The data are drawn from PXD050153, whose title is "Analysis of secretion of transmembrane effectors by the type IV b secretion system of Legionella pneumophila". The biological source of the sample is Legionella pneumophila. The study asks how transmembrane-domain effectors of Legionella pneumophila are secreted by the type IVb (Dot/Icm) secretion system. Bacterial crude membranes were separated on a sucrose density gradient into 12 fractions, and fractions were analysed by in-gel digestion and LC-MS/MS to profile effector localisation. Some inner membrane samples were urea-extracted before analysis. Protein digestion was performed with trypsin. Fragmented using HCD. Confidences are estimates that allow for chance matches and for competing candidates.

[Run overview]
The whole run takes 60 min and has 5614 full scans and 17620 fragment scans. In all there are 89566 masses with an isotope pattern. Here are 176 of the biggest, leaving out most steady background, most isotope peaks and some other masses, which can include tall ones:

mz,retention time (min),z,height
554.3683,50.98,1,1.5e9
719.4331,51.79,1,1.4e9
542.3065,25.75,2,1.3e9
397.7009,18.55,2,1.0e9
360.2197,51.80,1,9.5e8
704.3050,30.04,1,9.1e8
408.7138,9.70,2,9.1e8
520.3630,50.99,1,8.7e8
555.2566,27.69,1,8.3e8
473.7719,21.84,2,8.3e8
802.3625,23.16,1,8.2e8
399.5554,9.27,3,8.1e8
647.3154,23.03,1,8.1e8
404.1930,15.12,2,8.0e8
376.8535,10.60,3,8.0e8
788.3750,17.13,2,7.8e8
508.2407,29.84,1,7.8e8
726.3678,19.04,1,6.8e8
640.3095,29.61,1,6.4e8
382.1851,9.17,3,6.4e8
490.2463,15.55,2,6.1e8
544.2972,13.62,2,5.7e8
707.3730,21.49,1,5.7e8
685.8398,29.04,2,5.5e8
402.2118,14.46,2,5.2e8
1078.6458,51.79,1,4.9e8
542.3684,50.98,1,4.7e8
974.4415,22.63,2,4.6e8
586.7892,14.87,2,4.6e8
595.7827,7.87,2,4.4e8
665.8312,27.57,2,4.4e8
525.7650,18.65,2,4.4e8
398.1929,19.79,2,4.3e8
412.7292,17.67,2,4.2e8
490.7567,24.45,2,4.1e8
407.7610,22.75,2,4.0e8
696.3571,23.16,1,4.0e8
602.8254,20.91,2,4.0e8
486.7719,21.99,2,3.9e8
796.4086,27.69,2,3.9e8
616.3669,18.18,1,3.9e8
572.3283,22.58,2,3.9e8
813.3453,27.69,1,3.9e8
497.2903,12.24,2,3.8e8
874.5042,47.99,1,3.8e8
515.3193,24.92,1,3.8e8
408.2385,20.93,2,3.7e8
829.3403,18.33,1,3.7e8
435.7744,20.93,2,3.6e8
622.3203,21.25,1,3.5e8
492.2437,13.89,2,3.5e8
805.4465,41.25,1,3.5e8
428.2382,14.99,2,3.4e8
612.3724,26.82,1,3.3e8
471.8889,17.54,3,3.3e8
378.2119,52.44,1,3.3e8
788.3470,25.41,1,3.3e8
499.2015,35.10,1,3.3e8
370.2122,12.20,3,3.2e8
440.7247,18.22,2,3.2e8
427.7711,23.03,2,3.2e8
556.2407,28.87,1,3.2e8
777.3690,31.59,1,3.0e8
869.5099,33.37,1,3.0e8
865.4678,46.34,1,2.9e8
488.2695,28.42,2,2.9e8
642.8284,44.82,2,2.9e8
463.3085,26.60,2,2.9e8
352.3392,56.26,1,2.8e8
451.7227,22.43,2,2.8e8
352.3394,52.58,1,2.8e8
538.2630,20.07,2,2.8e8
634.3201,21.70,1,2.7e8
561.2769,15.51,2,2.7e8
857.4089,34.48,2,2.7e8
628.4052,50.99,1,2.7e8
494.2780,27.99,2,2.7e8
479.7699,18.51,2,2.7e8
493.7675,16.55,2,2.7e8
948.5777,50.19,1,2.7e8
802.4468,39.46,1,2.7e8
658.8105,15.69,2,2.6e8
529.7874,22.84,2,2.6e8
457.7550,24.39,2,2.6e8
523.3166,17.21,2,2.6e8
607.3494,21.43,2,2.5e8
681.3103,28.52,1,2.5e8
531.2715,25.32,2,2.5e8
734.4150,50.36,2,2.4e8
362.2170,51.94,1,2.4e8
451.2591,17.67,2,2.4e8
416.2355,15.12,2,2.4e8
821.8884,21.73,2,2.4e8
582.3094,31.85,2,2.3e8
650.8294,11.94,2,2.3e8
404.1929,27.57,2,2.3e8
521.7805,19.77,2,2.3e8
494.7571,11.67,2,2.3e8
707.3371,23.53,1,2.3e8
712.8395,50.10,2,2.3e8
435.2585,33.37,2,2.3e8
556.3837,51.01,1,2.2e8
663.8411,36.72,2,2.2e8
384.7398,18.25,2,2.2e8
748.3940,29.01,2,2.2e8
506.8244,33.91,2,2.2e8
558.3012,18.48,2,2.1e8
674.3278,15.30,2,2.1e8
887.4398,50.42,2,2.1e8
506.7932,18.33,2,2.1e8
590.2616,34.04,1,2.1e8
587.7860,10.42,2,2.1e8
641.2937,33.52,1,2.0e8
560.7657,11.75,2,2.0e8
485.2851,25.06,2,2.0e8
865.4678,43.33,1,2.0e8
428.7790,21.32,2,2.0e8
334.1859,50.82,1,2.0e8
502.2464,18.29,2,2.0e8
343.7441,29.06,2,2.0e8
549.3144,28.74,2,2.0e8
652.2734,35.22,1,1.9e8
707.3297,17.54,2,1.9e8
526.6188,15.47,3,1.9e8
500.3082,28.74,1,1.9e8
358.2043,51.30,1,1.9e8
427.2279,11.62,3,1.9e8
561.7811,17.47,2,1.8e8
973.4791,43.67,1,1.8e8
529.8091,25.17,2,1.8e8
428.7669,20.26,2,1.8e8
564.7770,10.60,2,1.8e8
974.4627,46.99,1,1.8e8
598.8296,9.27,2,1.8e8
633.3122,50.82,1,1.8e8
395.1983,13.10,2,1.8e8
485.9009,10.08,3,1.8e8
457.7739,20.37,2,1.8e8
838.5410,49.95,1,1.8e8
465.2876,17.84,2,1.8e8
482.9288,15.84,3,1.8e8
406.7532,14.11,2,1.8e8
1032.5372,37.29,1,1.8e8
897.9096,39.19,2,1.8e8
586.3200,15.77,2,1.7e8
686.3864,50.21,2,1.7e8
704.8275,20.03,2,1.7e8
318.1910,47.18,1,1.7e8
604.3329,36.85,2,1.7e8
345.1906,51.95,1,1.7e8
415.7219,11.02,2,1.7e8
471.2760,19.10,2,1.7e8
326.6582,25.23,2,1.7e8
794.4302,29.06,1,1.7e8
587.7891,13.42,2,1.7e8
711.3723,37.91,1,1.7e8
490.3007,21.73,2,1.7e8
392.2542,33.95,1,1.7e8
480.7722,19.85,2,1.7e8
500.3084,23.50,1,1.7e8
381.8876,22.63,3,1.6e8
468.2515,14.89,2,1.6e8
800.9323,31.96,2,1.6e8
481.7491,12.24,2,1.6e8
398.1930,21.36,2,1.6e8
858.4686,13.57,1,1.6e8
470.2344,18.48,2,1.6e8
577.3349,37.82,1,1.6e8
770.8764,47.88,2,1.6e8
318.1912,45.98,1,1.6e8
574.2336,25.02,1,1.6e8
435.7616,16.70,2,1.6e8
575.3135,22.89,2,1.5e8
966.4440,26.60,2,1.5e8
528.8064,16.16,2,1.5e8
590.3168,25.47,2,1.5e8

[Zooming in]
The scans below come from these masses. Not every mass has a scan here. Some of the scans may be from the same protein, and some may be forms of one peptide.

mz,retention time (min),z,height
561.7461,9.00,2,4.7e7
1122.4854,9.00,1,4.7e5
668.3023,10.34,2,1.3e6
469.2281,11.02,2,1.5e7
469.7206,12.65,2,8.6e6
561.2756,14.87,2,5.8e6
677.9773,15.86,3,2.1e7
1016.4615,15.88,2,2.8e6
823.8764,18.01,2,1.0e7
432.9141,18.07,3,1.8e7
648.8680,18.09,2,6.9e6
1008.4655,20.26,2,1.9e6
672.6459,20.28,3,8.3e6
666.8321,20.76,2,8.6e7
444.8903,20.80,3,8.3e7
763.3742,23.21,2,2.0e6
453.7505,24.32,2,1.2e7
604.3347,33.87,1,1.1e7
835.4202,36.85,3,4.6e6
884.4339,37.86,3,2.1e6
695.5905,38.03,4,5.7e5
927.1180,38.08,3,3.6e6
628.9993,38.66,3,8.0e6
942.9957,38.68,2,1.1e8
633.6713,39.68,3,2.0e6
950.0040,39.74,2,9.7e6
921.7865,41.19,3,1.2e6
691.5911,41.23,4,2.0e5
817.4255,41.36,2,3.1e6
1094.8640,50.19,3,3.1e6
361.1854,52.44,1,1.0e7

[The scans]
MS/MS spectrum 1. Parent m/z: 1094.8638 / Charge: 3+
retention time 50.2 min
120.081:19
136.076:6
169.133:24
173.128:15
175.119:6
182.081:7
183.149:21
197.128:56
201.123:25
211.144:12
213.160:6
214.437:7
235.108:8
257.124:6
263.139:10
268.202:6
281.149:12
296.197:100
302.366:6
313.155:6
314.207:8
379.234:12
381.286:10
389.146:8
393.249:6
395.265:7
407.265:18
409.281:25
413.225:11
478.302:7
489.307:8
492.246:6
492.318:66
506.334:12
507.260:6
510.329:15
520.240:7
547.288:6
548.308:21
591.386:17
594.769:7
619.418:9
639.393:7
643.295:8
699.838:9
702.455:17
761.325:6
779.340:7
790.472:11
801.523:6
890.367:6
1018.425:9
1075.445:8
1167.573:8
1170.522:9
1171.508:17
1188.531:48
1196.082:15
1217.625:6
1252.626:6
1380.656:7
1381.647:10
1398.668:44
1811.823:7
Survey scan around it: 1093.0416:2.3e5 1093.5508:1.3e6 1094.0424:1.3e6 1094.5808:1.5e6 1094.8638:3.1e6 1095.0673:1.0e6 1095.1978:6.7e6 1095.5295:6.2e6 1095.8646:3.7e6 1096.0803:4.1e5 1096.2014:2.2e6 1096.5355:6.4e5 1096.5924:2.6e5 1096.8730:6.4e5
Sequence: DFSGLQMIGPALAAVNSDYDYQTADLITHR
P(correct): 90%
Source protein: Lpg1974 family pore-forming outer membrane protein (O6C86_10850, A0AAP3HGA8)
Explained peaks: 120.081 F immonium | 136.076 Y immonium | 175.119 y1 | 235.108 a2 | 389.146 b4-H2O | 413.225 y3 | 492.246 a5 | 520.240 b5 | 639.393 y5 | 761.325 b7-H2O | 779.340 b7 | 1167.573 y21 2+ | 1196.082 y22 2+ | 1217.625 y10 | 1252.626 y23 2+ | 1811.823 y15

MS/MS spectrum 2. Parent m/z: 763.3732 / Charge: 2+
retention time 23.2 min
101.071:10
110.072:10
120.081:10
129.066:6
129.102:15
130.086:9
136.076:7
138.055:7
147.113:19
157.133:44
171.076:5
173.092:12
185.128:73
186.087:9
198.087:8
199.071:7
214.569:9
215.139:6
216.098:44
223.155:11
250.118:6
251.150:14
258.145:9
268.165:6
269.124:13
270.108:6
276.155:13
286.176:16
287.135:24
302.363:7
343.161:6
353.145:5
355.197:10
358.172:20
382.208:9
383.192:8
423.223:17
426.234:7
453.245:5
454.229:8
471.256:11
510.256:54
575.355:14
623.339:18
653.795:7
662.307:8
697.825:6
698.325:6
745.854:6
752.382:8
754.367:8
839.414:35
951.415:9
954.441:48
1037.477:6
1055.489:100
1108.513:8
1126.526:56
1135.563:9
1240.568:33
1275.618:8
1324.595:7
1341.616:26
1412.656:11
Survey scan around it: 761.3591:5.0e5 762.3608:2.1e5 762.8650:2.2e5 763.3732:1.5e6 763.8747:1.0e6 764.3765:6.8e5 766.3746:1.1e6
Sequence: IATNATDSEISFEK
P(correct): 99%
Source protein: Pilus assembly protein (pilX, A0A378K6H3)
Explained peaks: 120.081 F immonium | 129.102 y1-H2O | 130.086 y1-NH3 | 147.113 y1 | 157.133 a2 | 173.092 int(AT) | 185.128 b2 | 186.087 int(NA) | 198.087 int(TN-H2O) | 216.098 int(TN) | 258.145 y2-H2O | 268.165 b3-H2O | 269.124 int(ATN-H2O) | 276.155 y2 | 286.176 b3 | 287.135 int(ATN) | 358.172 int(ATNA) | 382.208 b4-H2O | 383.192 b4-NH3 | 423.223 y3 | 453.245 b5-H2O | 454.229 b5-NH3 | 471.256 b5 | 510.256 y4 | 623.339 y5 | 662.307 y12-H2O 2+ | 697.825 y13-H2O 2+ | 698.325 y13-H2O 2+ 13C | 752.382 y6 | 754.367 precursor-H2O 2+ | 839.414 y7 | 954.441 y8 | 1037.477 y9-H2O | 1055.489 y9 | 1108.513 y10-H2O | 1126.526 y10 | 1240.568 y11 | 1324.595 y12-NH3 | 1341.616 y12 | 1412.656 y13

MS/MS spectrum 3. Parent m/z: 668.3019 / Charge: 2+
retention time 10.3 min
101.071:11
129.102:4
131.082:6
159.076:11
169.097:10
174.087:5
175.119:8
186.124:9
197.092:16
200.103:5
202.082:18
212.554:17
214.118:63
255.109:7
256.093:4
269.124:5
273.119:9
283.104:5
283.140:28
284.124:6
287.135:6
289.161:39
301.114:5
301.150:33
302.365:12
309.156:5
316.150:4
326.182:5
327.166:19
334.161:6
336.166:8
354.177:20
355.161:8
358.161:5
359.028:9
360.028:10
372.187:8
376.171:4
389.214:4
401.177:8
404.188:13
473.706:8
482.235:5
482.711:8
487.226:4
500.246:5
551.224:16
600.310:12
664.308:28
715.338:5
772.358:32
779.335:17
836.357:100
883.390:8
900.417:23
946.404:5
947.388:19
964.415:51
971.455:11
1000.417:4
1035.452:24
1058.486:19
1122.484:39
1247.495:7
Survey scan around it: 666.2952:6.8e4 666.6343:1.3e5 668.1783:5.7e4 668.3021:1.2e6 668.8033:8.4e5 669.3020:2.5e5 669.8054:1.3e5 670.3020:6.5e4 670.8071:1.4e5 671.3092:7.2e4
Sequence: VNSAQGDLM[+15.9949]DNR
P(correct): 99%
Source protein: Lpg1974 family pore-forming outer membrane protein (O6C86_10850, A0AAP3HGA8)
Explained peaks: 101.071 Q immonium | 131.082 int(SA-CO) | 159.076 int(SA) | 174.087 int(NS-CO) | 175.119 y1 | 186.124 a2 | 197.092 b2-NH3 | 200.103 int(AQ) | 202.082 int(NS) | 214.118 b2 | 255.109 int(NSA-H2O) | 269.124 int(SAQ-H2O) | 273.119 int(NSA) | 283.140 b3-H2O | 284.124 b3-NH3 | 287.135 int(SAQ) | 289.161 y2 | 301.114 int(QGD) | 301.150 b3 | 354.177 b4-H2O | 355.161 b4-NH3 | 372.187 b4 | 401.177 int(NSAQ) | 404.188 y3 | 473.706 y8-H2O 2+ | 482.235 b5-H2O | 482.711 y8 2+ | 487.226 y4-CH4SO | 500.246 b5 | 551.224 y4 | 600.310 y5-CH4SO | 664.308 y5 | 715.338 y6-CH4SO | 772.358 y7-CH4SO | 779.335 y6 | 836.357 y7 | 900.417 y8-CH4SO | 946.404 y8-H2O | 947.388 y8-NH3 | 964.415 y8 | 971.455 y9-CH4SO | 1035.452 y9 | 1058.486 y10-CH4SO | 1122.484 y10

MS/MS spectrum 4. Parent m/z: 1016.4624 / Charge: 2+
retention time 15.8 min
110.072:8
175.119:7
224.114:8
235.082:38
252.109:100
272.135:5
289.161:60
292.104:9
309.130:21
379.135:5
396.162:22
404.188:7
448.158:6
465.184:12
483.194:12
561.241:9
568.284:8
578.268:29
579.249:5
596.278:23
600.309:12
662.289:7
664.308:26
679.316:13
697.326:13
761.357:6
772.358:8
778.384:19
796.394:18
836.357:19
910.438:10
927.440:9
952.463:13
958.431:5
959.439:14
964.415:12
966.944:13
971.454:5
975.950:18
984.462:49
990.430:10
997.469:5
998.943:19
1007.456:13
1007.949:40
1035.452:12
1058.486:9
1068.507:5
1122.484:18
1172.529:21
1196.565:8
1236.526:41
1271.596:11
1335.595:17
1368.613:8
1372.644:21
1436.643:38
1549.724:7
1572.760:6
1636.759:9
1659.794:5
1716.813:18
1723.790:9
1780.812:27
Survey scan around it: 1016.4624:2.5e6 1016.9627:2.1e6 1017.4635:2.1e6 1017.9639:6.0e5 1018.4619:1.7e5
Compared with scan 3, this peptide measures about 696.32 Da heavier. Shared peaks include scan 3's y1, y2, y3, y5, y7, y8, y9 and y10. Moved by the same mass: that scan's b2 to 910.438 (b9 here), b3 to 997.469 (b10 here), b4 to 1068.507 (b11 here), b5 to 1196.565 (b12 here).
Sequence: NHGSSITVNSAQGDLM[+15.9949]DNR
P(correct): 99%
Source protein: Lpg1974 family pore-forming outer membrane protein (O6C86_10850, A0AAP3HGA8)
Explained peaks: 110.072 H immonium | 175.119 y1 | 224.114 a2 | 235.082 b2-NH3 | 252.109 b2 | 272.135 y2-NH3 | 289.161 y2 | 292.104 b3-NH3 | 309.130 b3 | 379.135 b4-NH3 | 396.162 b4 | 404.188 y3 | 465.184 b5-H2O | 483.194 b5 | 568.284 a6 | 578.268 b6-H2O | 579.249 b6-NH3 | 596.278 b6 | 600.309 y5-CH4SO | 664.308 y5 | 679.316 b7-H2O | 697.326 b7 | 772.358 y7-CH4SO | 778.384 b8-H2O | 796.394 b8 | 836.357 y7 | 910.438 b9 | 927.440 y18-CH4SO 2+ | 959.439 y18 2+ | 964.415 y8 | 971.454 y9-CH4SO | 984.462 precursor-CH4SO 2+ | 997.469 b10 | 1007.456 precursor-H2O 2+ | 1007.949 precursor-NH3 2+ | 1035.452 y9 | 1058.486 y10-CH4SO | 1068.507 b11 | 1122.484 y10 | 1172.529 y11-CH4SO | 1196.565 b12 | 1236.526 y11 | 1271.596 y12-CH4SO | 1335.595 y12 | 1368.613 b14 | 1372.644 y13-CH4SO | 1436.643 y13 | 1549.724 y14 | 1572.760 y15-CH4SO | 1636.759 y15 | 1659.794 y16-CH4SO | 1716.813 y17-CH4SO | 1723.790 y16 | 1780.812 y17

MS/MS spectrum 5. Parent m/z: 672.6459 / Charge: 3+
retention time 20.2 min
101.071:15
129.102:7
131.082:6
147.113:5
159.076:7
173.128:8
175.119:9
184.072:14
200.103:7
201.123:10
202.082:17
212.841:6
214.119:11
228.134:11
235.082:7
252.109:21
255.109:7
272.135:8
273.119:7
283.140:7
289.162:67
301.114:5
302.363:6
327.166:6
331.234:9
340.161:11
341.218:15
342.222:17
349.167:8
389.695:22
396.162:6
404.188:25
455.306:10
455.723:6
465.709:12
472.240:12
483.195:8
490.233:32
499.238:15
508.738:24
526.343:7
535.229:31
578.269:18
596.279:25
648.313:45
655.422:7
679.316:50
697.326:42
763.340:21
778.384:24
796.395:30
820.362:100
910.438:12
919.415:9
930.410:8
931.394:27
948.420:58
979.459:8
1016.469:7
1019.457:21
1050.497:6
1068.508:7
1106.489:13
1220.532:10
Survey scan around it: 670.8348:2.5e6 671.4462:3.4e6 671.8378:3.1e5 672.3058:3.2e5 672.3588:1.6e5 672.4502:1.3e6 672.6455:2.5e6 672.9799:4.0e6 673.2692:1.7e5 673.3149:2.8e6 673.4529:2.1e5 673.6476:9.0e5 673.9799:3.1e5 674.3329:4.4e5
Relative to scan 4, the neutral mass is about 15.99 Da lighter. Shared peaks include scan 4's b6, b7, b8, b9, b11, y1, y2 and y3. Moved by the same mass: scan 4's y5 to 648.313, y7 to 820.362, y8 to 948.420, y9 to 1019.457, y10 to 1106.489.
Sequence: NHGSSITVNSAQGDLMDNR
P(correct): 98%
Source protein: Lpg1974 family pore-forming outer membrane protein (O6C86_10850, A0AAP3HGA8)
Explained peaks: 101.071 Q immonium | 131.082 int(SA-CO) | 159.076 int(SA) | 173.128 int(SI-CO) | 175.119 y1 | 184.072 int(NS-H2O) | 200.103 int(AQ) | 201.123 int(SI) | 202.082 int(NS) | 214.119 int(VN) | 235.082 b2-NH3 | 252.109 b2 | 255.109 int(NSA-H2O) | 272.135 y2-NH3 | 273.119 int(NSA) | 289.162 y2 | 301.114 int(QGD) | 340.161 b7-H2O 2+ | 349.167 b7 2+ | 389.695 b8-H2O 2+ | 396.162 b4 | 404.188 y3 | 455.723 b9 2+ | 465.709 y8-H2O 2+ | 483.195 b5 | 490.233 b10-H2O 2+ | 499.238 b10 2+ | 535.229 y4 | 578.269 b6-H2O | 596.279 b6 | 648.313 y5 | 679.316 b7-H2O | 697.326 b7 | 763.340 y6 | 778.384 b8-H2O | 796.395 b8 | 820.362 y7 | 910.438 b9 | 930.410 y8-H2O | 931.394 y8-NH3 | 948.420 y8 | 979.459 b10-H2O | 1019.457 y9 | 1050.497 b11-H2O | 1068.508 b11 | 1106.489 y10 | 1220.532 y11

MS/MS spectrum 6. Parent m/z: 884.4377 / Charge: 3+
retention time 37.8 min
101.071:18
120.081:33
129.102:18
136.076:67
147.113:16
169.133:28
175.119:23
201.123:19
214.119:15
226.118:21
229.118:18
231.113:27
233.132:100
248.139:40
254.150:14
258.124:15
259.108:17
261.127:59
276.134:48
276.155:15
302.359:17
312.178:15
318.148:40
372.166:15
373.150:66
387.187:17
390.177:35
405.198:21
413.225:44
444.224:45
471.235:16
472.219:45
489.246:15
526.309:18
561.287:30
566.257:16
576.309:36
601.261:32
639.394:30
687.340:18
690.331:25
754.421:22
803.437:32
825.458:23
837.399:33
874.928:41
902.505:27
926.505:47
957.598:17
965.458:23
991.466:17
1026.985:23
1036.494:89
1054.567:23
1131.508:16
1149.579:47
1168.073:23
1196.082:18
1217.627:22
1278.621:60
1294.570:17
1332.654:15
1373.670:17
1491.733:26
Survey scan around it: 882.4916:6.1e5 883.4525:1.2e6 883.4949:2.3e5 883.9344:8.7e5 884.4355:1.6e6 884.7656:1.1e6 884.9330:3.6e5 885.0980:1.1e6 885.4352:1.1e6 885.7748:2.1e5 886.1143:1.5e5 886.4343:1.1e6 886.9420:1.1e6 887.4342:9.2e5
Against scan 1, the neutral mass is about 631.28 Da lighter. The peaks in common include scan 1's y1, y3, y5, y10 and y22 2+.
Sequence: M[+15.9949]IGPALAAVNSDYDYQTADLITHR
P(correct): 90%
Source protein: Lpg1974 family pore-forming outer membrane protein (O6C86_10850, A0AAP3HGA8)
Explained peaks: 101.071 Q immonium | 136.076 Y immonium | 175.119 y1 | 226.118 int(GPA) | 233.132 a2 | 254.150 b3-CH4SO | 261.127 b2 | 312.178 y2 | 318.148 b3 | 413.225 y3 | 526.309 y4 | 639.394 y5 | 754.421 y6 | 825.458 y7 | 926.505 y8 | 991.466 y17 2+ | 1026.985 y18 2+ | 1054.567 y9 | 1196.082 y22 2+ | 1217.627 y10 | 1332.654 y11

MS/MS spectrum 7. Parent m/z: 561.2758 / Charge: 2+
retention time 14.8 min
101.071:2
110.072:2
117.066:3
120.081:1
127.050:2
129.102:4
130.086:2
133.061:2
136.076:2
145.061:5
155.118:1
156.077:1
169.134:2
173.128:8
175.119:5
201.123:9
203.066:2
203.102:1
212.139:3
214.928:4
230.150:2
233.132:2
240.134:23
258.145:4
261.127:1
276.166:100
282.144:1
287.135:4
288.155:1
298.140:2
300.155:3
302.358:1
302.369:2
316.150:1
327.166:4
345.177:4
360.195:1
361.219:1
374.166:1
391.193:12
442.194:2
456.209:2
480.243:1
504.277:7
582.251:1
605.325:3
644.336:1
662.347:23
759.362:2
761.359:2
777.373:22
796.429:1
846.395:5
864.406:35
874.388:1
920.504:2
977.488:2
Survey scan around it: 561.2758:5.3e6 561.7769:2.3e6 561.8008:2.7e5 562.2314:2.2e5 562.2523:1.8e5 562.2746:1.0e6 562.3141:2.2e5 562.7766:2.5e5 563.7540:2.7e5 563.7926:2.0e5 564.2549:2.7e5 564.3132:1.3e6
Sequence: GSLSDGTLDTR
P(correct): 99%
Source protein: Lpg1974 family pore-forming outer membrane protein (O6C86_10850, A0AAP3HGA8)
Explained peaks: 117.066 a2 | 127.050 b2-H2O | 145.061 b2 | 173.128 int(SL-CO) | 175.119 y1 | 201.123 int(SL) | 203.066 int(SD) | 230.150 a3 | 240.134 b3-H2O | 258.145 b3 | 276.166 y2 | 288.155 int(SLS) | 298.140 int(LSD-H2O) | 316.150 int(LSD) | 327.166 b4-H2O | 345.177 b4 | 374.166 y3-NH3 | 391.193 y3 | 442.194 b5-H2O | 480.243 y9-H2O 2+ | 504.277 y4 | 605.325 y5 | 644.336 y6-H2O | 662.347 y6 | 759.362 y7-H2O | 777.373 y7 | 864.406 y8 | 977.488 y9

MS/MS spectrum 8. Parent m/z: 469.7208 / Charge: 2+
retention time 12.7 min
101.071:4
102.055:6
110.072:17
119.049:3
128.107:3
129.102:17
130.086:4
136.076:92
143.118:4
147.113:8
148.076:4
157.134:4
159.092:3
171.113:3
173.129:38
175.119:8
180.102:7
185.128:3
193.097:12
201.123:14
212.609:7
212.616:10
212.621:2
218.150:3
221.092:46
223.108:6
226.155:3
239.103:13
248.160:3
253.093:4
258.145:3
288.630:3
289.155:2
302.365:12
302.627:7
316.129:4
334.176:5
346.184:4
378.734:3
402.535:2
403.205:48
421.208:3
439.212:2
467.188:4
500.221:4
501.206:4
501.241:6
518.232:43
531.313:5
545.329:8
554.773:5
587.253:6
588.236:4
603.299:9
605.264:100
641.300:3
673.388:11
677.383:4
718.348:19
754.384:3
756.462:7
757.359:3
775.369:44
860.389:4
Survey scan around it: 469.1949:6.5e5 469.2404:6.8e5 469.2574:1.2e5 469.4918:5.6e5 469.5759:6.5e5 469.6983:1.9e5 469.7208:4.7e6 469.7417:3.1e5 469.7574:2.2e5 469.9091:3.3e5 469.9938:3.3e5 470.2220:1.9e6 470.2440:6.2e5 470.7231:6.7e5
Sequence: YGLSN[+0.9840]GGNR
P(correct): 99%
Source protein: Lpg1974 family pore-forming outer membrane protein (O6C86_10850, A0AAP3HGA8)
Explained peaks: 136.076 Y immonium | 143.118 int(GL-CO) | 171.113 int(GL) | 173.129 int(LS-CO) | 175.119 y1 | 193.097 a2 | 201.123 int(LS) | 221.092 b2 | 258.145 int(GLS) | 334.176 b3 | 346.184 y3 | 403.205 y4 | 421.208 b4 | 501.206 y5-NH3 | 518.232 y5 | 587.253 y6-H2O | 588.236 y6-NH3 | 605.264 y6 | 718.348 y7 | 757.359 y8-H2O | 775.369 y8

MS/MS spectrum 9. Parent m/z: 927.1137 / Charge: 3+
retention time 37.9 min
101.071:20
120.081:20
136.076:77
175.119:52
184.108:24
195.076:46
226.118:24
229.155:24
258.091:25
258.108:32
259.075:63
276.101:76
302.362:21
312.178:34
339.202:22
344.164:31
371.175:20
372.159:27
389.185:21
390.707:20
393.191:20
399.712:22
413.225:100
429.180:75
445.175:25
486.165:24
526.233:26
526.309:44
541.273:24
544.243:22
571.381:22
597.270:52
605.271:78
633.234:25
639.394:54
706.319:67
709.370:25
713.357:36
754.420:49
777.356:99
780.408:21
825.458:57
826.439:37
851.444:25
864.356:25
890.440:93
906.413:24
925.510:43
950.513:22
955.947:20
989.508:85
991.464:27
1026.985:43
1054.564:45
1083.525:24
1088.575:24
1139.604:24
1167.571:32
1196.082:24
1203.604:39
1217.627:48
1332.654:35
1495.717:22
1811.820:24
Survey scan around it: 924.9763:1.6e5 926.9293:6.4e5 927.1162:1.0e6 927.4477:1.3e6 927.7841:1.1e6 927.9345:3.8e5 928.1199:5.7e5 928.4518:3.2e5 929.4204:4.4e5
Relative to scan 6, the neutral mass is about 128.03 Da heavier. The peaks in common include that scan's y6, y7, y9, y10, y11, y17 2+, y18 2+ and y22 2+.
Sequence: QM[+15.9949]IGPALAAVNSDYDYQTADLITHR
P(correct): 99%
Source protein: Lpg1974 family pore-forming outer membrane protein (O6C86_10850, A0AAP3HGA8)
Explained peaks: 101.071 a1 | 136.076 Y immonium | 175.119 y1 | 226.118 int(GPA) | 258.091 b2-H2O | 259.075 b2-NH3 | 276.101 b2 | 312.178 y2 | 339.202 int(IGPA) | 371.175 b3-H2O | 372.159 b3-NH3 | 389.185 b3 | 413.225 y3 | 429.180 b4-NH3 | 526.233 b5-NH3 | 526.309 y4 | 597.270 b6-NH3 | 639.394 y5 | 709.370 b7-H2O | 754.420 y6 | 780.408 b8-H2O | 825.458 y7 | 851.444 b9-H2O | 906.413 y15 2+ | 950.513 b10-H2O | 955.947 y16 2+ | 991.464 y17 2+ | 1026.985 y18 2+ | 1054.564 y9 | 1083.525 y19 2+ | 1167.571 y21 2+ | 1196.082 y22 2+ | 1217.627 y10 | 1332.654 y11 | 1495.717 y12 | 1811.820 y15

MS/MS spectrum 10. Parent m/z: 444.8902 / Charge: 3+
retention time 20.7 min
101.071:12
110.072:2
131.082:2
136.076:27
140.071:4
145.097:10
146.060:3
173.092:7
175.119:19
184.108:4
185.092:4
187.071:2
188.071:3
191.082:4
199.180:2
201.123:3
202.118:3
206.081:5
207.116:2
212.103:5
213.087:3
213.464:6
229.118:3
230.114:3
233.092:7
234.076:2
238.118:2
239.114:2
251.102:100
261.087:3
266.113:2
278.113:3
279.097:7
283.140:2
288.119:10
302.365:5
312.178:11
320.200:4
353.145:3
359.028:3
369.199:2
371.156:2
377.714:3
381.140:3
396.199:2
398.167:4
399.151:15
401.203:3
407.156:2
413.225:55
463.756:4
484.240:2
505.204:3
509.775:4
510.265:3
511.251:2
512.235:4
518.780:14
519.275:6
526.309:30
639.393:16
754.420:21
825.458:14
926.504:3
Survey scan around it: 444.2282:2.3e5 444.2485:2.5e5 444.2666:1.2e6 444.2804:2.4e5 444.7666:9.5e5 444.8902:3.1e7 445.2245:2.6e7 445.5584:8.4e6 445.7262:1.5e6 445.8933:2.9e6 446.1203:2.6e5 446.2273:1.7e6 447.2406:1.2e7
Against scan 1, this peptide measures about 1949.92 Da lighter. Recurring here: that scan's y1, y3 and y5.
Sequence: DYQTADLITHR
P(correct): 99%
Source protein: Lpg1974 family pore-forming outer membrane protein (O6C86_10850, A0AAP3HGA8)
Explained peaks: 101.071 Q immonium | 110.072 H immonium | 136.076 Y immonium | 145.097 int(TA-CO) | 173.092 int(TA) | 175.119 y1 | 187.071 int(AD) | 201.123 int(DL-CO) | 202.118 int(QT-CO) | 207.116 y3 2+ | 212.103 int(QT-H2O) | 229.118 int(DL) | 230.114 int(QT) | 239.114 int(TH) | 251.102 a2 | 261.087 b2-H2O | 279.097 b2 | 288.119 int(TAD) | 312.178 y2 | 320.200 y5 2+ | 369.199 y6-NH3 2+ | 377.714 y6 2+ | 396.199 y3-NH3 | 401.203 int(TADL) | 407.156 b3 | 413.225 y3 | 463.756 y8 2+ | 518.780 y9-H2O 2+ | 519.275 y9-NH3 2+ | 526.309 y4 | 639.393 y5 | 754.420 y6 | 825.458 y7 | 926.504 y8

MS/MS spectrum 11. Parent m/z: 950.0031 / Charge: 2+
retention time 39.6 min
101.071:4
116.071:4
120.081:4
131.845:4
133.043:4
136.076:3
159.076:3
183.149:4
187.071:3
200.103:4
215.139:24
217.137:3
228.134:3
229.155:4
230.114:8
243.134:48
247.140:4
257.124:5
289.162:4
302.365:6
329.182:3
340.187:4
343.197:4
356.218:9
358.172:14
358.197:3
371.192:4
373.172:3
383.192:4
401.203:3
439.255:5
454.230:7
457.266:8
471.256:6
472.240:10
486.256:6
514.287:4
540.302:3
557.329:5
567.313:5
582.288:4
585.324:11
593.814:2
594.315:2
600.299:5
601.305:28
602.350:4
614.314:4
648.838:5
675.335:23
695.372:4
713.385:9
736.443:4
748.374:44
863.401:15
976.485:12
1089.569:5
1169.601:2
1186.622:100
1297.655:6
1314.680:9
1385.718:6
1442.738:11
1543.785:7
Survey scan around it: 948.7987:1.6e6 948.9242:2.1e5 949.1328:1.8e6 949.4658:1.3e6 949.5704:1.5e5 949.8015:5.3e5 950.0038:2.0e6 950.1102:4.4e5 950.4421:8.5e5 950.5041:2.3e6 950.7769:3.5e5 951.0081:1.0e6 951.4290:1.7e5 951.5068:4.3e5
Sequence: VE[+14.0157]ITGAQPILDFPNTGGR
P(correct): 90%
Source protein: Lpg1974 family pore-forming outer membrane protein (O6C86_10850, A0AAP3HGA8)
Explained peaks: 101.071 Q immonium | 120.081 F immonium | 159.076 int(TG) | 200.103 int(AQ) | 215.139 a2 | 230.114 int(TGA) | 243.134 b2 | 257.124 int(GAQ) | 289.162 y3 | 340.187 int(E[+14.0157]IT-H2O) | 343.197 int(ITGA) | 356.218 b3 | 358.172 int(TGAQ) | 358.197 int(E[+14.0157]IT) | 439.255 b4-H2O | 457.266 b4 | 514.287 b5 | 557.329 a6 | 567.313 b6-H2O | 585.324 b6 | 593.814 y11 2+ | 594.315 y11 2+ 13C | 601.305 y6 | 648.838 y12-H2O 2+ | 695.372 b7-H2O | 713.385 b7 | 748.374 y7 | 863.401 y8 | 976.485 y9 | 1089.569 y10 | 1169.601 y11-NH3 | 1186.622 y11 | 1297.655 y12-NH3 | 1314.680 y12 | 1385.718 y13 | 1442.738 y14 | 1543.785 y15

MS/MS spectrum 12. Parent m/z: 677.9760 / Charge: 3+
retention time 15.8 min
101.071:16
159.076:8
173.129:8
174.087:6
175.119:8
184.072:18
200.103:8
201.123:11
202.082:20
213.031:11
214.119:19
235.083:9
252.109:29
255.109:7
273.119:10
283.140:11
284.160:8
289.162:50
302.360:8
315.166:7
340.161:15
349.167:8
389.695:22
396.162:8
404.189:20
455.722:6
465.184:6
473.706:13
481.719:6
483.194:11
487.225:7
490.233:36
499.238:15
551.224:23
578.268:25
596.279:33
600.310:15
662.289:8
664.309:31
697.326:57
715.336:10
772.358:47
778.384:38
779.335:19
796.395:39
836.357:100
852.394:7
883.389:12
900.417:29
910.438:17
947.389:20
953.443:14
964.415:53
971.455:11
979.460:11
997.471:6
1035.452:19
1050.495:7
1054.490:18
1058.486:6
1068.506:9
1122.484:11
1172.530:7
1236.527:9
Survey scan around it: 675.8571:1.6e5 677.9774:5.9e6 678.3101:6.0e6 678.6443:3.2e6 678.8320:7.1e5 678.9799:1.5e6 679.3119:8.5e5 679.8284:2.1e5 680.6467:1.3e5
The same neutral mass as scan 4, at another charge and at about the same time. The peaks in common include scan 4's y2, y3, y5, y7, y8, y9, y10 and y11.
Sequence: NHGSSITVNSAQGDLM[+15.9949]DNR
P(correct): 99%
Source protein: Lpg1974 family pore-forming outer membrane protein (O6C86_10850, A0AAP3HGA8)
Explained peaks: 101.071 Q immonium | 159.076 int(SA) | 173.129 int(SI-CO) | 174.087 int(NS-CO) | 175.119 y1 | 184.072 int(NS-H2O) | 200.103 int(AQ) | 201.123 int(SI) | 202.082 int(NS) | 214.119 int(VN) | 235.083 b2-NH3 | 252.109 b2 | 255.109 int(NSA-H2O) | 273.119 int(NSA) | 289.162 y2 | 315.166 int(TVN) | 340.161 b7-H2O 2+ | 349.167 b7 2+ | 389.695 b8-H2O 2+ | 396.162 b4 | 404.189 y3 | 455.722 b9 2+ | 465.184 b5-H2O | 473.706 y8-H2O 2+ | 483.194 b5 | 487.225 y4-CH4SO | 490.233 b10-H2O 2+ | 499.238 b10 2+ | 551.224 y4 | 578.268 b6-H2O | 596.279 b6 | 600.310 y5-CH4SO | 664.309 y5 | 697.326 b7 | 715.336 y6-CH4SO | 772.358 y7-CH4SO | 778.384 b8-H2O | 779.335 y6 | 796.395 b8 | 836.357 y7 | 900.417 y8-CH4SO | 910.438 b9 | 947.389 y8-NH3 | 964.415 y8 | 971.455 y9-CH4SO | 979.460 b10-H2O | 997.471 b10 | 1035.452 y9 | 1050.495 b11-H2O | 1058.486 y10-CH4SO | 1068.506 b11 | 1122.484 y10 | 1172.530 y11-CH4SO | 1236.527 y11

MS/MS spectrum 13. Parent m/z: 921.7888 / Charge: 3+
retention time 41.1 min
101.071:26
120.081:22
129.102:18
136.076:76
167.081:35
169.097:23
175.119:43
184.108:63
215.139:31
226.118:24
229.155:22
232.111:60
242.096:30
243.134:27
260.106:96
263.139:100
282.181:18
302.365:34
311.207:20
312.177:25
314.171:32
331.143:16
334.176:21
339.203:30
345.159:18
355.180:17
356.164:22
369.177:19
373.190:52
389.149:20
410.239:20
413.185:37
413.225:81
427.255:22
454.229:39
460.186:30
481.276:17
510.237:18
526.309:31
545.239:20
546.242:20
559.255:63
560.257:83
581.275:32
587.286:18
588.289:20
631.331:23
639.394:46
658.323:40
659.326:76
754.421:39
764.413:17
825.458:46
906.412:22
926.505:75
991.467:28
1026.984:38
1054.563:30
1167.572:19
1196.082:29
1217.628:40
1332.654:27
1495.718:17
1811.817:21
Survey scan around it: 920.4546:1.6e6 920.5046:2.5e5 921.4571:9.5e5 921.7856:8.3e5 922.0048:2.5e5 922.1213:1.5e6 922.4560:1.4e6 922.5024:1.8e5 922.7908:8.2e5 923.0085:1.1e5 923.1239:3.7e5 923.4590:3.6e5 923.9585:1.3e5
Relative to scan 9, the neutral mass is about 15.97 Da lighter. Recurring here: that scan's y11, y12, y15, y15 2+, y17 2+, y18 2+, y21 2+ and y22 2+.
Sequence: QMIGPALAAVNSDYDYQTADLITHR
P(correct): 99%
Source protein: Lpg1974 family pore-forming outer membrane protein (O6C86_10850, A0AAP3HGA8)
Explained peaks: 101.071 a1 | 136.076 Y immonium | 169.097 int(PA) | 175.119 y1 | 215.139 int(IT) | 226.118 int(GPA) | 232.111 a2 | 242.096 b2-H2O | 260.106 b2 | 282.181 int(PAL) | 312.177 y2 | 339.203 int(IGPA) | 355.180 b3-H2O | 356.164 b3-NH3 | 373.190 b3 | 413.185 b4-NH3 | 413.225 y3 | 510.237 b5-NH3 | 526.309 y4 | 581.275 b6-NH3 | 639.394 y5 | 658.323 y11-NH3 2+ | 754.421 y6 | 764.413 b8-H2O | 825.458 y7 | 906.412 y15 2+ | 926.505 y8 | 991.467 y17 2+ | 1026.984 y18 2+ | 1054.563 y9 | 1167.572 y21 2+ | 1196.082 y22 2+ | 1217.628 y10 | 1332.654 y11 | 1495.718 y12 | 1811.817 y15

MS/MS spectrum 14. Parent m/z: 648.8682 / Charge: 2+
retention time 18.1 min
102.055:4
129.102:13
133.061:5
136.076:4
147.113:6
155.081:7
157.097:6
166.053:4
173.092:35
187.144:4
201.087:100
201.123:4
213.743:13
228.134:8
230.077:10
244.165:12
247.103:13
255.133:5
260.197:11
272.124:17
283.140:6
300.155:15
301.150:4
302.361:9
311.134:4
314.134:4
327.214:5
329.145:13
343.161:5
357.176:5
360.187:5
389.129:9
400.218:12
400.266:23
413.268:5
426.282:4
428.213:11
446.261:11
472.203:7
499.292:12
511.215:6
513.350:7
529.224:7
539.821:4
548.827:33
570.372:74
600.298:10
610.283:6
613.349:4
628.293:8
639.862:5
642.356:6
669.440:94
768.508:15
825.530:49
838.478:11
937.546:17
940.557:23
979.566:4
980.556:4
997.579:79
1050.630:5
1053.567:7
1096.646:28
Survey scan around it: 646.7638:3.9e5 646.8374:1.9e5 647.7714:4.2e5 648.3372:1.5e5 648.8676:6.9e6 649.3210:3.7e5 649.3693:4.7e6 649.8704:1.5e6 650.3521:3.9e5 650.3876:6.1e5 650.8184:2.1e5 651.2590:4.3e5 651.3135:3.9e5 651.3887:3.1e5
Sequence: AEVGDGVVGIRPK
P(correct): 99%
Source protein: Sodium:dicarboxylate symporter (lpg0886, Q5ZX47)
Explained peaks: 102.055 E immonium | 129.102 y1-H2O | 147.113 y1 | 157.097 int(VG) | 173.092 a2 | 201.087 b2 | 230.077 int(GDG) | 244.165 y2 | 272.124 int(VGD) | 300.155 b3 | 327.214 int(GIR) | 329.145 int(VGDG) | 357.176 b4 | 400.266 y3 | 413.268 y8 2+ | 426.282 int(VGIR) | 472.203 b5 | 499.292 y10 2+ | 511.215 b6-H2O | 513.350 y4 | 529.224 b6 | 539.821 y11-H2O 2+ | 548.827 y11 2+ | 570.372 y5 | 600.298 a7 | 610.283 b7-H2O | 613.349 y12 2+ | 628.293 b7 | 639.862 precursor-H2O 2+ | 669.440 y6 | 768.508 y7 | 825.530 y8 | 940.557 y9 | 979.566 y10-H2O | 980.556 y10-NH3 | 997.579 y10 | 1053.567 b11 | 1096.646 y11

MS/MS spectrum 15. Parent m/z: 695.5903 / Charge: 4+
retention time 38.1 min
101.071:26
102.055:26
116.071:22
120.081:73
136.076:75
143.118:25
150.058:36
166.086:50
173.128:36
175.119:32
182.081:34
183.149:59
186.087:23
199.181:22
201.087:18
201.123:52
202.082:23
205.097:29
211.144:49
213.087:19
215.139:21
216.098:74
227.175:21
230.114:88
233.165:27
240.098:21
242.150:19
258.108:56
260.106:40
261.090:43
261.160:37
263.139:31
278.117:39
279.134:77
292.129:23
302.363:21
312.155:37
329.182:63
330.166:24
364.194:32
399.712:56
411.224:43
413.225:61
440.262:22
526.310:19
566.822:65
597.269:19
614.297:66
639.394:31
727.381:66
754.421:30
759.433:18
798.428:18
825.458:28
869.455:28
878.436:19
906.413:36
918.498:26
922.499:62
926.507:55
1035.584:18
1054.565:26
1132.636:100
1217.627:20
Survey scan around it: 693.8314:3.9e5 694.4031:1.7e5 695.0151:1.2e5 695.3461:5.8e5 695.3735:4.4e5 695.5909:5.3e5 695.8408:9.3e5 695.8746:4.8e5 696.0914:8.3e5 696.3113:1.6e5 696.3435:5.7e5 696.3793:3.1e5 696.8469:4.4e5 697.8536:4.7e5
Same neutral mass as scan 9, in a different charge state and at about the same time. Shared peaks include scan 9's y3, y4, y5, y6, y7, y9, y10 and y15 2+.
Sequence: QM[+15.9949]IGPALAAVNSDYDYQTADLITHR
P(correct): 98%
Source protein: Lpg1974 family pore-forming outer membrane protein (O6C86_10850, A0AAP3HGA8)
Explained peaks: 101.071 a1 | 136.076 Y immonium | 175.119 y1 | 242.150 int(AAV) | 413.225 y3 | 526.310 y4 | 597.269 b6-NH3 | 614.297 b6 | 639.394 y5 | 727.381 b7 | 754.421 y6 | 825.458 y7 | 869.455 b9 | 906.413 y15 2+ | 926.507 y8 | 1054.565 y9 | 1217.627 y10

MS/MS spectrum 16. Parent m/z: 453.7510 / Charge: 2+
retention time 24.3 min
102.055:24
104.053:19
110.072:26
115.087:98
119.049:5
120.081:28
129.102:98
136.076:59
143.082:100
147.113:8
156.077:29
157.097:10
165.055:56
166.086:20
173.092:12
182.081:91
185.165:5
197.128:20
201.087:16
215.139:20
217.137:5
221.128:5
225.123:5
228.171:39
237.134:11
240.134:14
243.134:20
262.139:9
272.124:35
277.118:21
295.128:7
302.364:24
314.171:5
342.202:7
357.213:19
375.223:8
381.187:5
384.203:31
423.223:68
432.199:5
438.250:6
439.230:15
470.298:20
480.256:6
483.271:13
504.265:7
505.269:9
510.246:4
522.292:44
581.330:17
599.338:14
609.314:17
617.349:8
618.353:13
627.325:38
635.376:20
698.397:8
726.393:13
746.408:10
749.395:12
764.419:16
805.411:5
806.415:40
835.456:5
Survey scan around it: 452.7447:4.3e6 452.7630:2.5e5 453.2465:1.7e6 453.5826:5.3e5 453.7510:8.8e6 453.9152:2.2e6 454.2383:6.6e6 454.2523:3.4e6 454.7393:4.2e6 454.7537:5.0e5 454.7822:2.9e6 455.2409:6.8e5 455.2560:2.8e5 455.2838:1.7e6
Sequence: AAEIVKEF
P(correct): 99%
Source protein: Lpg1974 family pore-forming outer membrane protein (O6C86_10850, A0AAP3HGA8)
Explained peaks: 102.055 E immonium | 115.087 a2 | 120.081 F immonium | 143.082 b2 | 166.086 y1 | 272.124 b3 | 277.118 y2-H2O | 295.128 y2 | 314.171 int(AEI) | 342.202 int(EIV) | 357.213 int(VKE) | 423.223 y3 | 470.298 int(EIVK) | 505.269 y4-NH3 | 522.292 y4 | 618.353 y5-NH3 | 635.376 y5 | 746.408 y6-H2O | 764.419 y6 | 835.456 y7

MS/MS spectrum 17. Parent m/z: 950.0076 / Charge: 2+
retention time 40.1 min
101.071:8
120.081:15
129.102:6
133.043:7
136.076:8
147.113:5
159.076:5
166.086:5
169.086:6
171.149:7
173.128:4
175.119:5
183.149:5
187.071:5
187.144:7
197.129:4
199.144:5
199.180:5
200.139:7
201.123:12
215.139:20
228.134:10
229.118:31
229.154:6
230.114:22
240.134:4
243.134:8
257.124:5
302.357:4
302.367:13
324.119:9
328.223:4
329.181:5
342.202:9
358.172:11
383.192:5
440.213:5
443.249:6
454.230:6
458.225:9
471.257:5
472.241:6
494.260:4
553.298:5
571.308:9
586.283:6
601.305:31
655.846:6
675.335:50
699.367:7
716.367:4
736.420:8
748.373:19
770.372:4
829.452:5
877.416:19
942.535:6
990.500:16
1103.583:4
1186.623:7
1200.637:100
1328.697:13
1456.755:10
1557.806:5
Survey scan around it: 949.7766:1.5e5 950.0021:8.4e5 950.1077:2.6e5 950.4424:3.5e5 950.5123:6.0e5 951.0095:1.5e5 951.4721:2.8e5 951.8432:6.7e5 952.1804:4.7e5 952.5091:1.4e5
Sequence: no confident match

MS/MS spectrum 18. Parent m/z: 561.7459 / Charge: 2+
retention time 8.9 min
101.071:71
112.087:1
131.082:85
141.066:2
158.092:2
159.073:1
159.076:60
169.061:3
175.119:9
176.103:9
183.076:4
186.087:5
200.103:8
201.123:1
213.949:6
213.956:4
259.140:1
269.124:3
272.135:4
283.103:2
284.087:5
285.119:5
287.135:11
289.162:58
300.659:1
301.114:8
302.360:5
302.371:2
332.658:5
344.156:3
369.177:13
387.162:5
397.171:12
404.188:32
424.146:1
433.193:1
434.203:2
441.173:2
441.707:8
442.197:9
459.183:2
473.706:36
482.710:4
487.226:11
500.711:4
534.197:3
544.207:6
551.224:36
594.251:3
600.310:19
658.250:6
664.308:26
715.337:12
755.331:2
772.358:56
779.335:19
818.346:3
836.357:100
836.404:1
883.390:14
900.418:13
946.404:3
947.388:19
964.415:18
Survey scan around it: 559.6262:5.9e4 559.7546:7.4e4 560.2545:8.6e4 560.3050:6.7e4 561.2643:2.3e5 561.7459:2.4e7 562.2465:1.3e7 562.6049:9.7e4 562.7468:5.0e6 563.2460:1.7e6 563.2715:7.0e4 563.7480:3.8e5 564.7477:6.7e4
Relative to scan 3, the neutral mass is about 213.11 Da lighter. The peaks in common include that scan's y2, y3, y4, y5, y6, y7, y8 and y8 2+. Shifted by that mass: scan 3's b4 to 159.076 (b2 here), b5 to 287.135 (b3 here).
Sequence: SAQGDLM[+15.9949]DNR
P(correct): 99%
Source protein: Lpg1974 family pore-forming outer membrane protein (O6C86_10850, A0AAP3HGA8)
Explained peaks: 101.071 Q immonium | 112.087 R-NH3 immonium | 131.082 a2 | 141.066 b2-H2O | 158.092 y1-NH3 | 159.076 b2 | 175.119 y1 | 186.087 int(QG) | 200.103 int(AQ) | 259.140 a3 | 269.124 b3-H2O | 272.135 y2-NH3 | 287.135 b3 | 289.162 y2 | 300.659 y5-CH4SO 2+ | 301.114 int(QGD) | 332.658 y5 2+ | 344.156 b4 | 387.162 y3-NH3 | 404.188 y3 | 441.173 b5-H2O | 459.183 b5 | 473.706 y8-H2O 2+ | 482.710 y8 2+ | 487.226 y4-CH4SO | 534.197 y4-NH3 | 551.224 y4 | 600.310 y5-CH4SO | 664.308 y5 | 715.337 y6-CH4SO | 772.358 y7-CH4SO | 779.335 y6 | 818.346 y7-H2O | 836.357 y7 | 900.418 y8-CH4SO | 946.404 y8-H2O | 947.388 y8-NH3 | 964.415 y8

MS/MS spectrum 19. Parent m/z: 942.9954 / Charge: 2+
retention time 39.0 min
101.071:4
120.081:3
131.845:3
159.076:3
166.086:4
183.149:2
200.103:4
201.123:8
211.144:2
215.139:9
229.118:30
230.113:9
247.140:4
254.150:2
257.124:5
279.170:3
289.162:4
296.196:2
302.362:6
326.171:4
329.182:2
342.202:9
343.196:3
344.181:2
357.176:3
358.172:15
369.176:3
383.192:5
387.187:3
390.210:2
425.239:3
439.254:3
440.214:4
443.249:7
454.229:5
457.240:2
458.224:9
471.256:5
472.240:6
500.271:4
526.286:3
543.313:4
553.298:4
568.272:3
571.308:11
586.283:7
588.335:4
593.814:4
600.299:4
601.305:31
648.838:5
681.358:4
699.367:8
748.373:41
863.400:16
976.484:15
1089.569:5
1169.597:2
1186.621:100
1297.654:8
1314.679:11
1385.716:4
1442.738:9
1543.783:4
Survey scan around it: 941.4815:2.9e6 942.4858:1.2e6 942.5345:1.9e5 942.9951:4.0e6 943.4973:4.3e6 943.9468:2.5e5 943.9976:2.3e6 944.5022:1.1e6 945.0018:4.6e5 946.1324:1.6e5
Relative to scan 11, the neutral mass is about 14.02 Da lighter. The peaks in common include scan 11's y9, y10, y11, y11 2+, y12, y13, y14 and y15. Moved by the same mass: scan 11's b2 to 229.118, b3 to 342.202, b4 to 443.249, b5 to 500.271, b6 to 571.308.
Sequence: VEITGAQPILDFPNTGGR
P(correct): 99%
Source protein: Lpg1974 family pore-forming outer membrane protein (O6C86_10850, A0AAP3HGA8)
Explained peaks: 101.071 Q immonium | 120.081 F immonium | 159.076 int(TG) | 183.149 int(PI-CO) | 200.103 int(AQ) | 201.123 a2 | 211.144 int(PI) | 215.139 int(IT) | 229.118 b2 | 230.113 int(TGA) | 257.124 int(GAQ) | 289.162 y3 | 326.171 int(EIT-H2O) | 342.202 b3 | 343.196 int(ITGA) | 344.181 int(EIT) | 358.172 int(TGAQ) | 390.210 y4 | 425.239 b4-H2O | 439.254 int(PILD) | 443.249 b4 | 500.271 b5 | 543.313 a6 | 553.298 b6-H2O | 571.308 b6 | 593.814 y11 2+ | 601.305 y6 | 648.838 y12-H2O 2+ | 681.358 b7-H2O | 699.367 b7 | 748.373 y7 | 863.400 y8 | 976.484 y9 | 1089.569 y10 | 1169.597 y11-NH3 | 1186.621 y11 | 1297.654 y12-NH3 | 1314.679 y12 | 1385.716 y13 | 1442.738 y14 | 1543.783 y15

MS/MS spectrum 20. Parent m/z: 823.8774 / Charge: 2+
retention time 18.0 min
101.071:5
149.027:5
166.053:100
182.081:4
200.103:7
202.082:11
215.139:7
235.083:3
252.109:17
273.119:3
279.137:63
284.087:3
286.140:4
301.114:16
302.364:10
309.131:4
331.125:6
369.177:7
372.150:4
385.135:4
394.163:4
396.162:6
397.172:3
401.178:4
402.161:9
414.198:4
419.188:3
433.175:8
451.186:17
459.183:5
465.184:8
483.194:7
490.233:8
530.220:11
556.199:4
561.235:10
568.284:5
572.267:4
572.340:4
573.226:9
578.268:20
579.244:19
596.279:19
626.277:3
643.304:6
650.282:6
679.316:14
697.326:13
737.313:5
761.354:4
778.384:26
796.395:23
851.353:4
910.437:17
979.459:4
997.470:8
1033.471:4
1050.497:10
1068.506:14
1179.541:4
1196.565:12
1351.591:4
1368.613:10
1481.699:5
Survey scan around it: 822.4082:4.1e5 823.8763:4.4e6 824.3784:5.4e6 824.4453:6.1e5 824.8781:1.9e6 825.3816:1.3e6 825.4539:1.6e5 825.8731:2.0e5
Compared with scan 12, the neutral mass is about 385.17 Da lighter. Recurring here: scan 12's b4, b5, b6, b7, b8, b9, b10 and b11. Moved by the same mass: scan 12's y4 to 166.053 (y1 here), y5 to 279.137 (y2 here), y6 to 394.163 (y3 here), y7 to 451.186 (y4 here), y8 to 579.244 (y5 here).
Sequence: NHGSSITVNSAQGDLM[+15.9949]
P(correct): 99%
Source protein: Lpg1974 family pore-forming outer membrane protein (O6C86_10850, A0AAP3HGA8)
Explained peaks: 101.071 Q immonium | 166.053 y1 | 200.103 int(AQ) | 202.082 int(NS) | 215.139 y2-CH4SO | 235.083 b2-NH3 | 252.109 b2 | 273.119 int(NSA) | 279.137 y2 | 286.140 int(GDL) | 301.114 int(QGD) | 309.131 b3 | 372.150 int(AQGD) | 394.163 y3 | 396.162 b4 | 401.178 int(NSAQ) | 414.198 int(QGDL) | 433.175 y4-H2O | 451.186 y4 | 465.184 b5-H2O | 483.194 b5 | 490.233 b10-H2O 2+ | 561.235 y5-H2O | 568.284 a6 | 578.268 b6-H2O | 579.244 y5 | 596.279 b6 | 650.282 y6 | 679.316 b7-H2O | 697.326 b7 | 737.313 y7 | 778.384 b8-H2O | 796.395 b8 | 851.353 y8 | 910.437 b9 | 979.459 b10-H2O | 997.470 b10 | 1033.471 y10-H2O | 1050.497 b11-H2O | 1068.506 b11 | 1179.541 b12-NH3 | 1196.565 b12 | 1351.591 b14-NH3 | 1368.613 b14 | 1481.699 b15

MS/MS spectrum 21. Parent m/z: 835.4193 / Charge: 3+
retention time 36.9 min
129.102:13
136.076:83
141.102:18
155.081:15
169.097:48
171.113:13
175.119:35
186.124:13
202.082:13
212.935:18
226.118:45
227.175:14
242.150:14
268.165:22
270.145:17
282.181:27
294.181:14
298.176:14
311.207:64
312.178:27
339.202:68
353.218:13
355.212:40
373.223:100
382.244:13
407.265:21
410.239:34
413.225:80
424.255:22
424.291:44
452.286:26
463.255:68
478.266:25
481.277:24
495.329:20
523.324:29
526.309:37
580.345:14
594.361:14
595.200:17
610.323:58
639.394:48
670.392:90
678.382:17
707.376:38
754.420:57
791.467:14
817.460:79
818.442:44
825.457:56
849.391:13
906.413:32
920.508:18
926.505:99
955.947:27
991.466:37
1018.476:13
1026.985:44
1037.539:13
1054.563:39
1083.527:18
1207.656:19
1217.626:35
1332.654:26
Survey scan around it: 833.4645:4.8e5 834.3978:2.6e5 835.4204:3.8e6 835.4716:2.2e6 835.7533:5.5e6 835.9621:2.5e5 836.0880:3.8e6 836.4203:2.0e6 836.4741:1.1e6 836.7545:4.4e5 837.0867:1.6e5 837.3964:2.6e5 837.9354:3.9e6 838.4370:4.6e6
Compared with scan 13, the neutral mass is about 259.11 Da lighter. Recurring here: that scan's y7, y8, y9, y10, y11, y15 2+, y17 2+ and y18 2+.
Sequence: IGPALAAVNSDYDYQTADLITHR
P(correct): 99%
Source protein: Lpg1974 family pore-forming outer membrane protein (O6C86_10850, A0AAP3HGA8)
Explained peaks: 136.076 Y immonium | 141.102 int(PA-CO) | 155.081 int(GP) | 169.097 int(PA) | 171.113 b2 | 175.119 y1 | 202.082 int(NS) | 226.118 int(GPA) | 227.175 int(LI) | 242.150 int(AAV) | 268.165 b3 | 282.181 int(PAL) | 311.207 a4 | 312.178 y2 | 339.202 b4 | 353.218 int(PALA) | 413.225 y3 | 424.255 int(PALAA) | 424.291 a5 | 452.286 b5 | 495.329 a6 | 523.324 b6 | 526.309 y4 | 594.361 b7 | 639.394 y5 | 754.420 y6 | 825.457 y7 | 849.391 y14 2+ | 906.413 y15 2+ | 926.505 y8 | 955.947 y16 2+ | 991.466 y17 2+ | 1018.476 y18-NH3 2+ | 1026.985 y18 2+ | 1037.539 y9-NH3 | 1054.563 y9 | 1083.527 y19 2+ | 1217.626 y10 | 1332.654 y11

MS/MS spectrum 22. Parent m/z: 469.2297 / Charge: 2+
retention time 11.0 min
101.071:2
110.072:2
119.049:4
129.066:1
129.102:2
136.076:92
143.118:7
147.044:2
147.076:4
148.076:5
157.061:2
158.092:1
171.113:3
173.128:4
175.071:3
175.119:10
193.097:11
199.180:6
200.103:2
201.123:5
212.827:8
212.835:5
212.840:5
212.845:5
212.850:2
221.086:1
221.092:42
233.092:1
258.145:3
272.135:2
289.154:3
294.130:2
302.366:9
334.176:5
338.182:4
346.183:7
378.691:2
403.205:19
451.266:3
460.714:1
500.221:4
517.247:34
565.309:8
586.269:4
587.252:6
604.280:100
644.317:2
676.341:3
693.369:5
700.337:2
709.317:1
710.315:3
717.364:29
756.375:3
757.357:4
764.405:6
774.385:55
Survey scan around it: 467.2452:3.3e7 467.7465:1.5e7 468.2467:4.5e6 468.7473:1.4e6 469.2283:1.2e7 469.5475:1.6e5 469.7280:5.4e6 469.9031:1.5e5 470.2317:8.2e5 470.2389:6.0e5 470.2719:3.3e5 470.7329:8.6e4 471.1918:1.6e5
Against scan 8, the neutral mass is about 0.98 Da lighter. Recurring here: that scan's b2, b3, y1, y3 and y4. Moved by the same mass: that scan's y5 to 517.247, y6 to 604.280, y7 to 717.364, y8 to 774.385.
Sequence: YGLSNGGNR
P(correct): 99%
Source protein: Lpg1974 family pore-forming outer membrane protein (O6C86_10850, A0AAP3HGA8)
Explained peaks: 136.076 Y immonium | 143.118 int(GL-CO) | 158.092 y1-NH3 | 171.113 int(GL) | 173.128 int(LS-CO) | 175.119 y1 | 193.097 a2 | 201.123 int(LS) | 221.092 b2 | 258.145 int(GLS) | 272.135 y2-NH3 | 294.130 y6-NH3 2+ | 334.176 b3 | 346.183 y3 | 378.691 y8-H2O 2+ | 403.205 y4 | 460.714 precursor-NH3 2+ | 500.221 y5-NH3 | 517.247 y5 | 586.269 y6-H2O | 587.252 y6-NH3 | 604.280 y6 | 700.337 y7-NH3 | 717.364 y7 | 756.375 y8-H2O | 757.357 y8-NH3 | 774.385 y8

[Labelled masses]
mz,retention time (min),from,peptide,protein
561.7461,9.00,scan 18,SAQGDLM[+15.9949]DNR,Lpg1974 family pore-forming outer membrane protein (A0AAP3HGA8)
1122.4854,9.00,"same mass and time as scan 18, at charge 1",SAQGDLM[+15.9949]DNR,Lpg1974 family pore-forming outer membrane protein (A0AAP3HGA8)
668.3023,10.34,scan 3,VNSAQGDLM[+15.9949]DNR,Lpg1974 family pore-forming outer membrane protein (A0AAP3HGA8)
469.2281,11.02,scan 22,YGLSNGGNR,Lpg1974 family pore-forming outer membrane protein (A0AAP3HGA8)
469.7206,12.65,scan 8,YGLSN[+0.9840]GGNR,Lpg1974 family pore-forming outer membrane protein (A0AAP3HGA8)
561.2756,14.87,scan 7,GSLSDGTLDTR,Lpg1974 family pore-forming outer membrane protein (A0AAP3HGA8)
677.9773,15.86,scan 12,NHGSSITVNSAQGDLM[+15.9949]DNR,Lpg1974 family pore-forming outer membrane protein (A0AAP3HGA8)
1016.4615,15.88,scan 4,NHGSSITVNSAQGDLM[+15.9949]DNR,Lpg1974 family pore-forming outer membrane protein (A0AAP3HGA8)
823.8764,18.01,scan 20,NHGSSITVNSAQGDLM[+15.9949],Lpg1974 family pore-forming outer membrane protein (A0AAP3HGA8)
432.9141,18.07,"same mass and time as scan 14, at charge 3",AEVGDGVVGIRPK,Sodium:dicarboxylate symporter (Q5ZX47)
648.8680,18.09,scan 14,AEVGDGVVGIRPK,Sodium:dicarboxylate symporter (Q5ZX47)
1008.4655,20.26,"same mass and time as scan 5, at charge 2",NHGSSITVNSAQGDLMDNR,Lpg1974 family pore-forming outer membrane protein (A0AAP3HGA8)
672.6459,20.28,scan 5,NHGSSITVNSAQGDLMDNR,Lpg1974 family pore-forming outer membrane protein (A0AAP3HGA8)
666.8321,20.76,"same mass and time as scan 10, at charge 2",DYQTADLITHR,Lpg1974 family pore-forming outer membrane protein (A0AAP3HGA8)
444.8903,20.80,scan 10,DYQTADLITHR,Lpg1974 family pore-forming outer membrane protein (A0AAP3HGA8)
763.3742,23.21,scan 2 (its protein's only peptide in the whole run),IATNATDSEISFEK,pilX (rests on one peptide)
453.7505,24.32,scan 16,AAEIVKEF,Lpg1974 family pore-forming outer membrane protein (A0AAP3HGA8)
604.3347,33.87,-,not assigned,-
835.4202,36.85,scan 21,IGPALAAVNSDYDYQTADLITHR,Lpg1974 family pore-forming outer membrane protein (A0AAP3HGA8)
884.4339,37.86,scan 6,M[+15.9949]IGPALAAVNSDYDYQTADLITHR,Lpg1974 family pore-forming outer membrane protein (A0AAP3HGA8)
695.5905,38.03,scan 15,QM[+15.9949]IGPALAAVNSDYDYQTADLITHR,Lpg1974 family pore-forming outer membrane protein (A0AAP3HGA8)
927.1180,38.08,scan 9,QM[+15.9949]IGPALAAVNSDYDYQTADLITHR,Lpg1974 family pore-forming outer membrane protein (A0AAP3HGA8)
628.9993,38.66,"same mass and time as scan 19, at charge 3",VEITGAQPILDFPNTGGR,Lpg1974 family pore-forming outer membrane protein (A0AAP3HGA8)
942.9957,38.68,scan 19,VEITGAQPILDFPNTGGR,Lpg1974 family pore-forming outer membrane protein (A0AAP3HGA8)
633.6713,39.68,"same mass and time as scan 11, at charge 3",VE[+14.0157]ITGAQPILDFPNTGGR,Lpg1974 family pore-forming outer membrane protein (A0AAP3HGA8)
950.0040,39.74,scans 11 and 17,VE[+14.0157]ITGAQPILDFPNTGGR,Lpg1974 family pore-forming outer membrane protein (A0AAP3HGA8)
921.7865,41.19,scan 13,QMIGPALAAVNSDYDYQTADLITHR,Lpg1974 family pore-forming outer membrane protein (A0AAP3HGA8)
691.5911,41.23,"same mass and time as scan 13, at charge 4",QMIGPALAAVNSDYDYQTADLITHR,Lpg1974 family pore-forming outer membrane protein (A0AAP3HGA8)
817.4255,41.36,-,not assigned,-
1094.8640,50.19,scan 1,DFSGLQMIGPALAAVNSDYDYQTADLITHR,Lpg1974 family pore-forming outer membrane protein (A0AAP3HGA8)
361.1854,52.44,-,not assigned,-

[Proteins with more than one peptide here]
- Scans 1, 3, 4, 5, 6, 7, 8, 9, 10, 11, 12, 13, 15, 16, 18, 19, 20, 21 and 22: 13 peptides of Lpg1974 family pore-forming outer membrane protein (O6C86_10850, A0AAP3HGA8). These scans cover residues 42-52, 102-120, 127-156, 176-183, 256-273 and 328-336 of its 356 residues.